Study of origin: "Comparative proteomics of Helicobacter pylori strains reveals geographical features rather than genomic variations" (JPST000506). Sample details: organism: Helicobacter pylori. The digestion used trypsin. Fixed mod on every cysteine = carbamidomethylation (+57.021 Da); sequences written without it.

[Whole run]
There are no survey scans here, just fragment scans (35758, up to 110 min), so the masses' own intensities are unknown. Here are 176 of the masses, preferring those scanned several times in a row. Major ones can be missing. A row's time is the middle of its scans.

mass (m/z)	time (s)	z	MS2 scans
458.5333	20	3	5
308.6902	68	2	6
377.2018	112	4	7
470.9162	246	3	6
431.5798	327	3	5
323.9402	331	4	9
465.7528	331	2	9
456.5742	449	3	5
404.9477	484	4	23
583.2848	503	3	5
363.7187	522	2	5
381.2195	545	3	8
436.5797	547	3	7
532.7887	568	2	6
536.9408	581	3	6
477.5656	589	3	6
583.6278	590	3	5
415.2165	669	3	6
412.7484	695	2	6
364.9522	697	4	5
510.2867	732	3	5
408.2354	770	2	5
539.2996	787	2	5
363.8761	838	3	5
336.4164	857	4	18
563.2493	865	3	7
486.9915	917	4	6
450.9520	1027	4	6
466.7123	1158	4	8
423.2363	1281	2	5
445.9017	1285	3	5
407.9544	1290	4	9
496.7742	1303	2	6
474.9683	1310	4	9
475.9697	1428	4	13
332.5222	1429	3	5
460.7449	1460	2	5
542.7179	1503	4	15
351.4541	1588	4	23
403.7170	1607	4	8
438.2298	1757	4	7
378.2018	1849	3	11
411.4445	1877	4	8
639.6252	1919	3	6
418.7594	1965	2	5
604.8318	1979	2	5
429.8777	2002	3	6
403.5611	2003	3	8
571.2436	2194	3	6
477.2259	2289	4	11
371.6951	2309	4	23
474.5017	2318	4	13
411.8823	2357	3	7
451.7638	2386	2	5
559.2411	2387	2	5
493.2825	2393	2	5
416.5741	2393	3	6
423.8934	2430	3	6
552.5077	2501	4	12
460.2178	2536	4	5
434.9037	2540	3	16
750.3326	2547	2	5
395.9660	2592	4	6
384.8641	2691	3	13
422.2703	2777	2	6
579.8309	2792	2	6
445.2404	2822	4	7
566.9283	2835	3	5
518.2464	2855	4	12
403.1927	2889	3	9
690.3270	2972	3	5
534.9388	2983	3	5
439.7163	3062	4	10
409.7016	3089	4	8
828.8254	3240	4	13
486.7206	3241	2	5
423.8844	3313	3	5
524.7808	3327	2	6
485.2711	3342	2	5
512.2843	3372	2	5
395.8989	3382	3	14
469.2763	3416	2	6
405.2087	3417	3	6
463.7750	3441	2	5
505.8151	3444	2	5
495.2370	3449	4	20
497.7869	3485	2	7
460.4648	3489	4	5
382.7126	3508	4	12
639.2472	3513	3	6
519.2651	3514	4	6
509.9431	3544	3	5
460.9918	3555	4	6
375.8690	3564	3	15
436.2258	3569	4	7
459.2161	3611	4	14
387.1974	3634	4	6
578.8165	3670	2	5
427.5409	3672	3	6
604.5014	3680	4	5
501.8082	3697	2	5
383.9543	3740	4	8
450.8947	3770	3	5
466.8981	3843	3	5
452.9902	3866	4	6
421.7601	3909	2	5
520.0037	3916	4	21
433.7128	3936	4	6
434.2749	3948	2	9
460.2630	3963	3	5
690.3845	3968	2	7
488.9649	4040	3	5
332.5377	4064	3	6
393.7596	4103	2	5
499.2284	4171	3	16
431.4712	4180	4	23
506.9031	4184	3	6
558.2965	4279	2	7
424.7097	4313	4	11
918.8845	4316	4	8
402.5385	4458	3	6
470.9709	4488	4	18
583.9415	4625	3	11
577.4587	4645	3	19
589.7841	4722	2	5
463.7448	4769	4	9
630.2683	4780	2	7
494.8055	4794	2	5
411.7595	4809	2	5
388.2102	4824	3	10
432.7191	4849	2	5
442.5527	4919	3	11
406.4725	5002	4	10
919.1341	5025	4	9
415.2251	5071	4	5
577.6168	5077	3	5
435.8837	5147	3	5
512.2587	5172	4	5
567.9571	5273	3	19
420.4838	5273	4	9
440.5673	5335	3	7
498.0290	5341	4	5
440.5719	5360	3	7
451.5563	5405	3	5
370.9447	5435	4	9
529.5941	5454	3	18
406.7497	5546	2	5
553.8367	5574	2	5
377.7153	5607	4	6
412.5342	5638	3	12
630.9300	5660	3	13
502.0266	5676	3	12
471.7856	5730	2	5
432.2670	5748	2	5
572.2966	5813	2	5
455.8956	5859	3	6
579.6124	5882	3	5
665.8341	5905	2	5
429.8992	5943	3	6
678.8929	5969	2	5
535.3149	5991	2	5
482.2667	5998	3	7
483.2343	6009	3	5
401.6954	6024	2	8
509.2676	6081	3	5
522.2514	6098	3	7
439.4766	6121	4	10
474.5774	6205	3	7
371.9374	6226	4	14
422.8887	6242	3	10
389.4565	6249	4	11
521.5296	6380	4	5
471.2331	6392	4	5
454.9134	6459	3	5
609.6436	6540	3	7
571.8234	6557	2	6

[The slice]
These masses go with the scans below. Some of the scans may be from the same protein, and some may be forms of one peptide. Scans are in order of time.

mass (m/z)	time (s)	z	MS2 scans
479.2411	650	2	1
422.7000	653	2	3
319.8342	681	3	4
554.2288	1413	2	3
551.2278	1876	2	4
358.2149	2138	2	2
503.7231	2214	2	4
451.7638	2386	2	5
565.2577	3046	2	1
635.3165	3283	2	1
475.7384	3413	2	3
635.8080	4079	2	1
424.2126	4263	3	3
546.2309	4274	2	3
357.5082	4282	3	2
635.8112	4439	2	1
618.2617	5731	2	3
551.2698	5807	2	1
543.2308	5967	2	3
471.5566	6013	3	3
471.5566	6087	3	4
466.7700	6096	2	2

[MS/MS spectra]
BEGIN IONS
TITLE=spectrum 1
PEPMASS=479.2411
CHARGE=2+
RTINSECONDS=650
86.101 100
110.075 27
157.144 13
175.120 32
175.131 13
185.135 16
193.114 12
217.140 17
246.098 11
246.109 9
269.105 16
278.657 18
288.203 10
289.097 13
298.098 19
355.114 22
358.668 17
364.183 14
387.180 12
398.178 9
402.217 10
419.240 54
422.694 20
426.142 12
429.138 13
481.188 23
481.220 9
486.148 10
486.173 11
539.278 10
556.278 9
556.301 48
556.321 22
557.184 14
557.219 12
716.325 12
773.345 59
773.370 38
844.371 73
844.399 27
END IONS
First choice: IAGCHMIR
Estimated probability: 99%
Not ruled out: none in contention
Fragment ions:
773.345: y(6)
419.240: y(3)
556.301: y(4)
175.120: y(1)
844.399: y(7)
422.694: y(7)++
278.657: y(4)++
358.668: y(5)++
289.097: AGC internal
429.138: CHM internal
387.180: y(6)++
716.325: y(5)
288.203: y(2)
402.217: y(3)-NH3
539.278: y(4)-NH3

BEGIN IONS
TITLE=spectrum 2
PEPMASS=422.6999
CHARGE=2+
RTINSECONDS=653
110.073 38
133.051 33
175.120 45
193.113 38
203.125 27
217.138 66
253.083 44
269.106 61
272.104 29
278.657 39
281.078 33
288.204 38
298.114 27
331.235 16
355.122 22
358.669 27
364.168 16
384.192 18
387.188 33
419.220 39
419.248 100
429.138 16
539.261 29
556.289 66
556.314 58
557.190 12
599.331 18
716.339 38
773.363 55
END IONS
Compared with scan 1, the neutral mass is about 113.08 Da lighter. Shared peaks include scan 1's y(2), y(3), y(4), y(4)++, y(5), y(5)++, y(6) and y(6)++.
First choice: AGCHMIR
Estimated probability: 99%
Not ruled out: none in contention
Fragment ions:
419.248: y(3)
556.314: y(4)
773.363: y(6)
175.120: y(1)
278.657: y(4)++
110.073: imm. H
288.204: y(2)
716.339: y(5)
387.188: y(6)++
358.669: y(5)++
355.122: GCH internal
429.138: CHM internal

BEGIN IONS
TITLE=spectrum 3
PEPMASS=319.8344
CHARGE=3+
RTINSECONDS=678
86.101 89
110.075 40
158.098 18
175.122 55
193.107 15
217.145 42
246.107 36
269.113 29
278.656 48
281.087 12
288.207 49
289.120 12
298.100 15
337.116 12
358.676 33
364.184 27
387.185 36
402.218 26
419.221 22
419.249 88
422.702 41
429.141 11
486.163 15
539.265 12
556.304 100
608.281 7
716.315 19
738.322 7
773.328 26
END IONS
The same neutral mass as scan 1, at another charge and at about the same time. Recurring here: scan 1's y(1), y(2), y(3), y(4), y(4)++, y(5)++, y(6)++ and y(7)++.
First choice: IAGCHMIR
Estimated probability: 99%
Not ruled out: none in contention
Fragment ions:
556.304: y(4)
419.249: y(3)
175.122: y(1)
288.207: y(2)
278.656: y(4)++
422.702: y(7)++
110.075: imm. H
387.185: y(6)++
358.676: y(5)++
402.218: y(3)-NH3
298.100: CH internal
486.163: GCHM internal
429.141: CHM internal

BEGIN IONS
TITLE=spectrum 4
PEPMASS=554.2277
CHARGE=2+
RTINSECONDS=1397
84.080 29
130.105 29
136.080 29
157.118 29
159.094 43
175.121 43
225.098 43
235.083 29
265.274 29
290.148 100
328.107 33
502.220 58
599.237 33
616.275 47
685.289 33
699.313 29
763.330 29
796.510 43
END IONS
First choice: GTWM[Oxidation]NPDDR
Estimated probability: 98%
Not ruled out: none in contention
Fragment ions:
290.148: y(2)
502.220: y(4)
616.275: y(5)
159.094: imm. W
175.121: y(1)
599.237: y(5)-NH3
685.289: b(6)-H2O

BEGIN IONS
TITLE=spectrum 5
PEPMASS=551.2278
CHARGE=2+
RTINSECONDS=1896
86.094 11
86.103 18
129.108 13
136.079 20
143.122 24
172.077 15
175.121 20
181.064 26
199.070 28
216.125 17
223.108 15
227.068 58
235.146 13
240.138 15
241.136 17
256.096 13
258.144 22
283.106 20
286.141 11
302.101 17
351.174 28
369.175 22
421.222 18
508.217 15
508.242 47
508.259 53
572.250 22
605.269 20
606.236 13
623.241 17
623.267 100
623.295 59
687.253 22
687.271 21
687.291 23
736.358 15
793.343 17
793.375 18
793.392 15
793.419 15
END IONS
First choice: EDGIDSYM[Oxidation]R
Estimated probability: 98%
Not ruled out: none in contention
Fragment ions:
227.068: b(2)-H2O
572.250: y(4)
687.271: y(5)
175.121: y(1)
421.222: y(3)-CH4SO
302.101: b(3)
736.358: y(6)-CH4SO
86.094: imm. L/I

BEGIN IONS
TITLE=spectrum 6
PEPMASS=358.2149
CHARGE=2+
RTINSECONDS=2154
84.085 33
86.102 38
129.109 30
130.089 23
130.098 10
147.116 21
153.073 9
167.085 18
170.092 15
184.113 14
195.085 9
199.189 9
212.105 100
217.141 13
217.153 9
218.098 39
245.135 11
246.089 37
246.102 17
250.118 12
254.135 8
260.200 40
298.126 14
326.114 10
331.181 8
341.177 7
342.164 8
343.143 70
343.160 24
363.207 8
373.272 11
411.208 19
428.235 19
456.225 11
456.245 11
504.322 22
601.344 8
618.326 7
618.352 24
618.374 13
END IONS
First choice: unidentified

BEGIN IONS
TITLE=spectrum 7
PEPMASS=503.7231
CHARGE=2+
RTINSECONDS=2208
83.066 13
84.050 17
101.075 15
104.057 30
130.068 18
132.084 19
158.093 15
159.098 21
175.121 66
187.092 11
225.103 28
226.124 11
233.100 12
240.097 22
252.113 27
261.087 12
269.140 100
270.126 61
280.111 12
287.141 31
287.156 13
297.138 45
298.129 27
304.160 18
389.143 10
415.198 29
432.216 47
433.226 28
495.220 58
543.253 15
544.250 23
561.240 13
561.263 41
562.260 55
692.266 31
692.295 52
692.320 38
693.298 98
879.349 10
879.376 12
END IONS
First choice: QWMEQER
Estimated probability: 99%
Not ruled out: none in contention
Fragment ions:
175.121: y(1)
495.220: parent-NH3++
692.295: y(5)
432.216: y(3)
297.138: b(2)-H2O
561.263: y(4)
415.198: y(3)-NH3
304.160: y(2)
543.253: y(4)-H2O
158.093: y(1)-NH3
389.143: MEQ internal

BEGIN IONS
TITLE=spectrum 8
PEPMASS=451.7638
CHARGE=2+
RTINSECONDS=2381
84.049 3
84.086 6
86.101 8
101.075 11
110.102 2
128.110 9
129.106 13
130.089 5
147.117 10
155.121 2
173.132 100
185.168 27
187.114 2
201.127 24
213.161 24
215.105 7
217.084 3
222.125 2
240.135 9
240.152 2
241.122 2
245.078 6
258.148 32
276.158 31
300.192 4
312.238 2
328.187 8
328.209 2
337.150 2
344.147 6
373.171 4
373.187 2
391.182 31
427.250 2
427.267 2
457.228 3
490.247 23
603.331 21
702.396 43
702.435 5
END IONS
First choice: TVVLVDEK
Estimated probability: 99%
Not ruled out: none in contention
Fragment ions:
702.396: y(6)
258.148: y(2)-H2O
391.182: y(3)
276.158: y(2)
213.161: VL internal
201.127: b(2)
490.247: y(4)
603.331: y(5)
328.187: LVD internal
215.105: VD internal
344.147: VDE internal
245.078: DE internal
300.192: b(3)
373.171: y(3)-H2O
217.084: DE-CO internal
457.228: LVDE internal

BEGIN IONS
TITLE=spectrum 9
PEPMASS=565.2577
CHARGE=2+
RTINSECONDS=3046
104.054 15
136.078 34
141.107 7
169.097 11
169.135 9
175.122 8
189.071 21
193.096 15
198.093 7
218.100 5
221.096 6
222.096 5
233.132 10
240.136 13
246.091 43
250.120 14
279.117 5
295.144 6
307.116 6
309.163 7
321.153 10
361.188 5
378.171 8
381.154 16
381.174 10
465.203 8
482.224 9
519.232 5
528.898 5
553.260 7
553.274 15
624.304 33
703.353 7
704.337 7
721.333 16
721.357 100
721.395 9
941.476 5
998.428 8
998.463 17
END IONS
First choice: MGGYPAASGYR
Estimated probability: 99%
Not ruled out: none in contention
Fragment ions:
721.357: y(7)
246.091: b(3)
136.078: imm. Y
624.304: y(6)
189.071: b(2)
998.463: y(10)
553.274: y(5)
104.054: imm. M
240.136: PAA internal
169.097: PA internal
321.153: y(2)-NH3
465.203: y(4)-NH3
175.122: y(1)
378.171: y(3)-NH3
703.353: y(7)-H2O
704.337: y(7)-NH3
361.188: y(7)++

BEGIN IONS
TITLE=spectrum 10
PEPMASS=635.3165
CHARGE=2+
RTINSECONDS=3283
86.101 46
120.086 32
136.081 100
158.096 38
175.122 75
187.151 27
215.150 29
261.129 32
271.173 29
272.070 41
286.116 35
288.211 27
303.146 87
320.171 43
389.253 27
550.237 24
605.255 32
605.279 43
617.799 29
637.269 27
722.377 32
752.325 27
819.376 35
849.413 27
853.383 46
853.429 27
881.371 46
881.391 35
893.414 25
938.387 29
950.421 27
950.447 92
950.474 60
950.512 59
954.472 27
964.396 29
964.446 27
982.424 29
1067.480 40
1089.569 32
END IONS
First choice: YRGGNGFETLR
Estimated probability: 99%
Not ruled out: none in contention
Fragment ions:
303.146: b(6)++
175.122: y(1)
950.474: y(9)
605.279: b(6)
320.171: b(2)
881.391: b(8)
286.116: GGNG internal
722.377: y(6)
982.424: b(9)
271.173: y(2)-NH3
964.446: b(9)-H2O
389.253: y(3)

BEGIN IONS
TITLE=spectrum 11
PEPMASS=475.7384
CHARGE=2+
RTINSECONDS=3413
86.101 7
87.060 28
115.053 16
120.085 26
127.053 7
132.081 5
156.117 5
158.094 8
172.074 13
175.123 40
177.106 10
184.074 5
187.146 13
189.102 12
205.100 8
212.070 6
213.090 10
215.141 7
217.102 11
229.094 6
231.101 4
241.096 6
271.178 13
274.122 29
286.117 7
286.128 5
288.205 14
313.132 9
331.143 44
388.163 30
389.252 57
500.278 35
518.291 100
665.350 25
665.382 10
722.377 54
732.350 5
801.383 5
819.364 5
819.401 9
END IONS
Against scan 10, this peptide measures about 319.16 Da lighter. Recurring here: that scan's y(3) and y(6). Moved by the same mass: scan 10's b(6) to 286.117 (b(4) here).
First choice: GGNGFETLR
Estimated probability: 99%
Not ruled out: none in contention
Fragment ions:
518.291: y(4)
389.252: y(3)
722.377: y(6)
500.278: y(4)-H2O
665.350: y(5)
288.205: y(2)
187.146: TL-CO internal
271.178: y(2)-NH3
819.401: y(7)-NH3
158.094: y(1)-NH3
205.100: GF internal
215.141: TL internal
286.117: b(4)
229.094: b(3)
212.070: b(3)-NH3

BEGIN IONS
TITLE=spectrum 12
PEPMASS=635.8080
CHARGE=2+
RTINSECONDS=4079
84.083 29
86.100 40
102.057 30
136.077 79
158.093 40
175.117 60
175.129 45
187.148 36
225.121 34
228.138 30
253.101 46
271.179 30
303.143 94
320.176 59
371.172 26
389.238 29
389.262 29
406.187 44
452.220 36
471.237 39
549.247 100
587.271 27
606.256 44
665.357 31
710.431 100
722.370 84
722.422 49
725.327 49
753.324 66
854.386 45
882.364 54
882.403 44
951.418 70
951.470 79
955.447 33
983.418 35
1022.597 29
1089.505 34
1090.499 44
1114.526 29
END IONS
Against scan 10, the neutral mass is about 0.98 Da heavier. The peaks in common include that scan's b(2), y(1) and y(6). Shifted by that mass: that scan's b(6) to 606.256, b(8) to 882.364, b(9) to 983.418.
First choice: YRGGN[Deamidated]GFETLR
Estimated probability: 98%
Not ruled out: none in contention
Fragment ions:
549.247: b(5)
303.143: b(2)-NH3
722.370: y(6)
136.077: imm. Y
753.324: b(7)
175.117: y(1)
320.176: b(2)
882.364: b(8)
725.327: a(7)
606.256: b(6)
1090.499: y(10)-NH3
158.093: y(1)-NH3
983.418: b(9)
665.357: y(5)
271.179: y(2)-NH3

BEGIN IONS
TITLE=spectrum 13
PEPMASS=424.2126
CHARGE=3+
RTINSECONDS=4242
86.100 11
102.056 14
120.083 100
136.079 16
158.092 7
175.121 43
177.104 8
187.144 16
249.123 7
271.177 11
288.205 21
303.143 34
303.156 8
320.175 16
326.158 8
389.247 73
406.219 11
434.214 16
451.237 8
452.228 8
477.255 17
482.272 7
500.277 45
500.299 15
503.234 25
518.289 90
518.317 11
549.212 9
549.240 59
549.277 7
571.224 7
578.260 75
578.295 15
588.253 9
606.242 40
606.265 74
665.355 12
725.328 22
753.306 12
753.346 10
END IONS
The same neutral mass as scan 12, in a different charge state, but 3 min later. The peaks in common include scan 12's b(2), b(5), b(6), y(1) and y(5).
First choice: YRGGN[Deamidated]GFETLR
Estimated probability: 98%
Not ruled out: none in contention
Fragment ions:
120.083: imm. F
518.289: y(4)
606.265: b(6)
389.247: y(3)
549.240: b(5)
500.277: y(4)-H2O
175.121: y(1)
303.143: b(2)-NH3
288.205: y(2)
434.214: b(4)
320.175: b(2)
102.056: imm. E
665.355: y(5)
406.219: a(4)
271.177: y(2)-NH3
753.346: b(7)
588.253: b(6)-H2O
158.092: y(1)-NH3

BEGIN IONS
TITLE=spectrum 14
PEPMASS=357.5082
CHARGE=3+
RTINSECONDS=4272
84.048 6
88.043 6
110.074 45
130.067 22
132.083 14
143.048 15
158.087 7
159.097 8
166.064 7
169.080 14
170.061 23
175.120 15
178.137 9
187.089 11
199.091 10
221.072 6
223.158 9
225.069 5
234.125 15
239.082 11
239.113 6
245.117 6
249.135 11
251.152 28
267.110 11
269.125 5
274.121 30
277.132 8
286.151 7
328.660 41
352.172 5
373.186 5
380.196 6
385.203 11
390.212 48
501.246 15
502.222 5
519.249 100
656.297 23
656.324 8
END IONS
First choice: DWLHESQR
Estimated probability: 99%
Not ruled out: none in contention
Fragment ions:
390.212: y(3)
110.074: imm. H
328.660: y(5)++
274.121: a(2)
251.152: LH internal
501.246: y(4)-H2O
175.120: y(1)
385.203: y(6)++
267.110: HE internal
223.158: LH-CO internal
286.151: y(2)-NH3
380.196: LHE internal
239.113: HE-CO internal
373.186: y(3)-NH3

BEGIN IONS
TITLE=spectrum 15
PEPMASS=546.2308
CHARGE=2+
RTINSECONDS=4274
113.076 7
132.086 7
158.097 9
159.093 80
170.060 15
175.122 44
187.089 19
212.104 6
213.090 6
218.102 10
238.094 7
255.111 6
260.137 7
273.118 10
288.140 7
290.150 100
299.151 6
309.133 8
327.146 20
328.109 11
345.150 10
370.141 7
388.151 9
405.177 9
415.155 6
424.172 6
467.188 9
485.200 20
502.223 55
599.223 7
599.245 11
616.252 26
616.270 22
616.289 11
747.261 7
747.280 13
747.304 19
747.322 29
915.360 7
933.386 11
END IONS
Against scan 4, the neutral mass is about 15.99 Da lighter. Recurring here: that scan's y(1), y(2), y(4) and y(5).
First choice: GTWMNPDDR
Estimated probability: 99%
Not ruled out: none in contention
Fragment ions:
290.150: y(2)
159.093: imm. W
502.223: y(4)
175.122: y(1)
616.270: y(5)
485.200: y(4)-NH3
327.146: b(3)-H2O
747.304: y(6)
933.386: y(7)
599.245: y(5)-NH3
273.118: y(2)-NH3
345.150: b(3)
388.151: y(3)-NH3
405.177: y(3)
915.360: y(7)-H2O
212.104: NP internal

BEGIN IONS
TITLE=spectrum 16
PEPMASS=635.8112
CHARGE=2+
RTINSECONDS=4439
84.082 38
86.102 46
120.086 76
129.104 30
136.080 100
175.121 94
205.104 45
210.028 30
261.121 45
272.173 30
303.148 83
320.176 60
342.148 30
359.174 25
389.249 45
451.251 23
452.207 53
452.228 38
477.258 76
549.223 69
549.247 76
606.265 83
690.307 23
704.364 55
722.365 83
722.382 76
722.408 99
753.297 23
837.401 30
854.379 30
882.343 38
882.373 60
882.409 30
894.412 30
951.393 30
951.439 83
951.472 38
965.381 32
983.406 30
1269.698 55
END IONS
The same precursor as scan 12, but 6 min later. Recurring here: scan 12's b(2), b(5), b(6), b(8), b(9), y(1) and y(6).
First choice: YRGGN[Deamidated]GFETLR
Estimated probability: 99%
Not ruled out: none in contention
Fragment ions:
175.121: y(1)
951.439: y(9)
303.148: b(2)-NH3
606.265: b(6)
549.247: b(5)
722.382: y(6)
320.176: b(2)
882.373: b(8)
704.364: y(6)-H2O
389.249: y(3)
837.401: y(7)
983.406: b(9)
854.379: a(8)

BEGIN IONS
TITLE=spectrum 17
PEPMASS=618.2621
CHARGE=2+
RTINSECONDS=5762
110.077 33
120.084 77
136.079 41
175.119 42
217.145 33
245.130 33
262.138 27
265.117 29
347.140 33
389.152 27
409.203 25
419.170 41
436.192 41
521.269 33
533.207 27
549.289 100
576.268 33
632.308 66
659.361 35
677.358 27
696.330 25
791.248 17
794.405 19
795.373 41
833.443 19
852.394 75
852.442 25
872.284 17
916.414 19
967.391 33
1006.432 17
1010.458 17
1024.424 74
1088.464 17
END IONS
First choice: FGDGYM[Oxidation]ITCR
Estimated probability: 99%
Not ruled out: none in contention
Fragment ions:
549.289: y(4)
120.084: imm. F
175.119: y(1)
419.170: y(3)-NH3
136.079: imm. Y
696.330: y(5)
916.414: y(7)
1088.464: y(9)

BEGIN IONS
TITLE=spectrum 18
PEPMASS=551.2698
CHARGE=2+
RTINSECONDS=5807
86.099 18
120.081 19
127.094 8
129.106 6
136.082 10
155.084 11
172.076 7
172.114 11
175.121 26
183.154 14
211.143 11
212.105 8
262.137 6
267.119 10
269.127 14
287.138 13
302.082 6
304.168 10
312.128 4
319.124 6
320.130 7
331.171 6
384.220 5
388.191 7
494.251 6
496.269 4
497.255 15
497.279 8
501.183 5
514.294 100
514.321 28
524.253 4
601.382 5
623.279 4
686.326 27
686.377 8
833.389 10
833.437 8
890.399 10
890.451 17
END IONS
First choice: GGPGFGDPIER
Estimated probability: 99%
Not ruled out: none in contention
Fragment ions:
175.121: y(1)
120.081: imm. F
86.099: imm. L/I
890.451: y(8)
269.127: b(4)
287.138: y(2)-NH3
155.084: GP internal
304.168: y(2)
212.105: b(3)
497.279: y(4)-NH3
320.130: FGD internal
494.251: y(9)++

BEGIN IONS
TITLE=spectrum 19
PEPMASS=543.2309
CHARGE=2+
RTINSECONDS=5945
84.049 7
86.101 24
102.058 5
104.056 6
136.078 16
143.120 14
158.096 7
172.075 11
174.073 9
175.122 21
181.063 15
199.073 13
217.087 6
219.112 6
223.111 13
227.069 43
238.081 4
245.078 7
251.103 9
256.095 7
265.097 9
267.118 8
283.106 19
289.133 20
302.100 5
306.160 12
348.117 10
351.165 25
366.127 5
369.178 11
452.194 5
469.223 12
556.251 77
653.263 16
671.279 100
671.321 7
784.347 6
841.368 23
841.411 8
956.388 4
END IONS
Compared with scan 5, the neutral mass is about 15.99 Da lighter. Recurring here: that scan's b(3) and y(1). Shifted by that mass: that scan's y(4) to 556.251, y(5) to 671.279.
First choice: EDGIDSYMR
Estimated probability: 99%
Not ruled out: none in contention
Fragment ions:
671.279: y(5)
556.251: y(4)
227.069: b(2)-H2O
175.122: y(1)
289.133: y(2)-NH3
136.078: imm. Y
653.263: y(5)-H2O
306.160: y(2)
469.223: y(3)
251.103: SY internal
245.078: b(2)
452.194: y(3)-NH3
302.100: b(3)

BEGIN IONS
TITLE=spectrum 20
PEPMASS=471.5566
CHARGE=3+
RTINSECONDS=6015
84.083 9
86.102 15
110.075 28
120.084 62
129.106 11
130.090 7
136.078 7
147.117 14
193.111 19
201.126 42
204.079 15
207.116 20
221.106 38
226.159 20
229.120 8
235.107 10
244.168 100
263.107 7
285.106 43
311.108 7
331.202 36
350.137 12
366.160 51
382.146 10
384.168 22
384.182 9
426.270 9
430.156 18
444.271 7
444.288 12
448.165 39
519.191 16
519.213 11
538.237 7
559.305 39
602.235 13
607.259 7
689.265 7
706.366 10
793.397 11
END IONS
First choice: HM[Oxidation]YATSFDLSPK
Estimated probability: 99%
Not ruled out: none in contention
Fragment ions:
244.168: y(2)
120.084: imm. F
285.106: b(2)
201.126: LS internal
559.305: y(5)
448.165: b(3)
221.106: b(2)-CH4SO
331.202: y(3)
384.168: b(3)-CH4SO
207.116: YA-CO internal
430.156: b(3)-H2O
602.235: b(5)-H2O
350.137: SFD internal
444.288: y(4)
519.213: b(4)
793.397: y(7)
706.366: y(6)
235.107: YA internal
382.146: M[Oxidation]YA internal
426.270: y(4)-H2O
229.120: DL internal
136.078: imm. Y
689.265: b(6)-H2O
311.108: M[Oxidation]Y internal

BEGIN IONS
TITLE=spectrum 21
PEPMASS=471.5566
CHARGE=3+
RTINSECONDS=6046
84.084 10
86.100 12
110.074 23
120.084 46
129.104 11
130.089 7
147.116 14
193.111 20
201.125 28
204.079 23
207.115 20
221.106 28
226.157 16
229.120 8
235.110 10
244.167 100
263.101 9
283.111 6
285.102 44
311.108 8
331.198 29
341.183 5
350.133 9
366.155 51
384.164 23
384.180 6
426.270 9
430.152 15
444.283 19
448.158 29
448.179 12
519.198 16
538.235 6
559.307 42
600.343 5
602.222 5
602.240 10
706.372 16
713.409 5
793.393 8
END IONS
The same precursor as scan 20. Recurring here: that scan's b(2), b(3), y(2), y(3), y(4), y(5), y(6) and y(7).
First choice: HM[Oxidation]YATSFDLSPK
Estimated probability: 99%
Not ruled out: none in contention
Fragment ions:
244.167: y(2)
120.084: imm. F
285.102: b(2)
559.307: y(5)
448.158: b(3)
331.198: y(3)
110.074: imm. H
384.164: b(3)-CH4SO
444.283: y(4)
519.198: b(4)
706.372: y(6)
430.152: b(3)-H2O
602.240: b(5)-H2O
426.270: y(4)-H2O
350.133: SFD internal
263.101: FD internal
793.393: y(7)
229.120: DL internal

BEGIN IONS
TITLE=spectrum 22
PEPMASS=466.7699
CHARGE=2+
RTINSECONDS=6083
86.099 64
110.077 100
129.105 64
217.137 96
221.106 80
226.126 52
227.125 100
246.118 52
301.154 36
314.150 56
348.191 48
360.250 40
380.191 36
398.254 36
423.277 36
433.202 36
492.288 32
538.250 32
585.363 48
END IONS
First choice: unassigned

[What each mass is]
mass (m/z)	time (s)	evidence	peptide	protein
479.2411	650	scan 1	IAGCHMIR	Acetone carboxylase subunit alpha (A0ABD6HIV7)
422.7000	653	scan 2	AGCHMIR	Acetone carboxylase subunit alpha (A0ABD6HIV7)
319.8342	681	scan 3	IAGCHMIR	Acetone carboxylase subunit alpha (A0ABD6HIV7)
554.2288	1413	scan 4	GTWM[Oxidation]NPDDR	Acetone carboxylase subunit alpha (A0ABD6HIV7)
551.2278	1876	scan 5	EDGIDSYM[Oxidation]R	Acetone carboxylase subunit alpha (A0ABD6HIV7)
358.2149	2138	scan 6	unassigned	-
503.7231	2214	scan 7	QWMEQER	Acetone carboxylase subunit alpha (A0ABD6HIV7)
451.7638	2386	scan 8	TVVLVDEK	Acetone carboxylase subunit alpha (A0ABD6HIV7)
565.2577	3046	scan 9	MGGYPAASGYR	Acetone carboxylase subunit alpha (A0ABD6HIV7)
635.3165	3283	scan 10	YRGGNGFETLR	Acetone carboxylase subunit alpha (A0ABD6HIV7)
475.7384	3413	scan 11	GGNGFETLR	Acetone carboxylase subunit alpha (A0ABD6HIV7)
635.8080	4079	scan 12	YRGGN[Deamidated]GFETLR	Acetone carboxylase subunit alpha (A0ABD6HIV7)
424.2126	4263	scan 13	YRGGN[Deamidated]GFETLR	Acetone carboxylase subunit alpha (A0ABD6HIV7)
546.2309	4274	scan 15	GTWMNPDDR	Acetone carboxylase subunit alpha (A0ABD6HIV7)
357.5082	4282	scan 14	DWLHESQR	Acetone carboxylase subunit alpha (A0ABD6HIV7)
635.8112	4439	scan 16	YRGGN[Deamidated]GFETLR	Acetone carboxylase subunit alpha (A0ABD6HIV7)
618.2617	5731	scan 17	FGDGYM[Oxidation]ITCR	Acetone carboxylase subunit alpha (A0ABD6HIV7)
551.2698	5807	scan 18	GGPGFGDPIER	Acetone carboxylase subunit alpha (A0ABD6HIV7)
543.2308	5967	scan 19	EDGIDSYMR	Acetone carboxylase subunit alpha (A0ABD6HIV7)
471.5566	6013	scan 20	HM[Oxidation]YATSFDLSPK	Acetone carboxylase subunit alpha (A0ABD6HIV7)
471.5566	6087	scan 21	HM[Oxidation]YATSFDLSPK	Acetone carboxylase subunit alpha (A0ABD6HIV7)
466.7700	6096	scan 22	unassigned	-

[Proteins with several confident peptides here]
- Scans 1, 2, 3, 4, 5, 7, 8, 9, 10, 11, 12, 13, 14, 15, 16, 17, 18, 19, 20 and 21: 13 peptides of Acetone carboxylase subunit alpha (F7209_03990, A0ABD6HIV7). These scans cover residues 182-191, 202-209, 225-232, 241-249, 372-380, 501-511, 536-546, 612-622, 684-690, 704-715 and 758-765 of its 765 residues.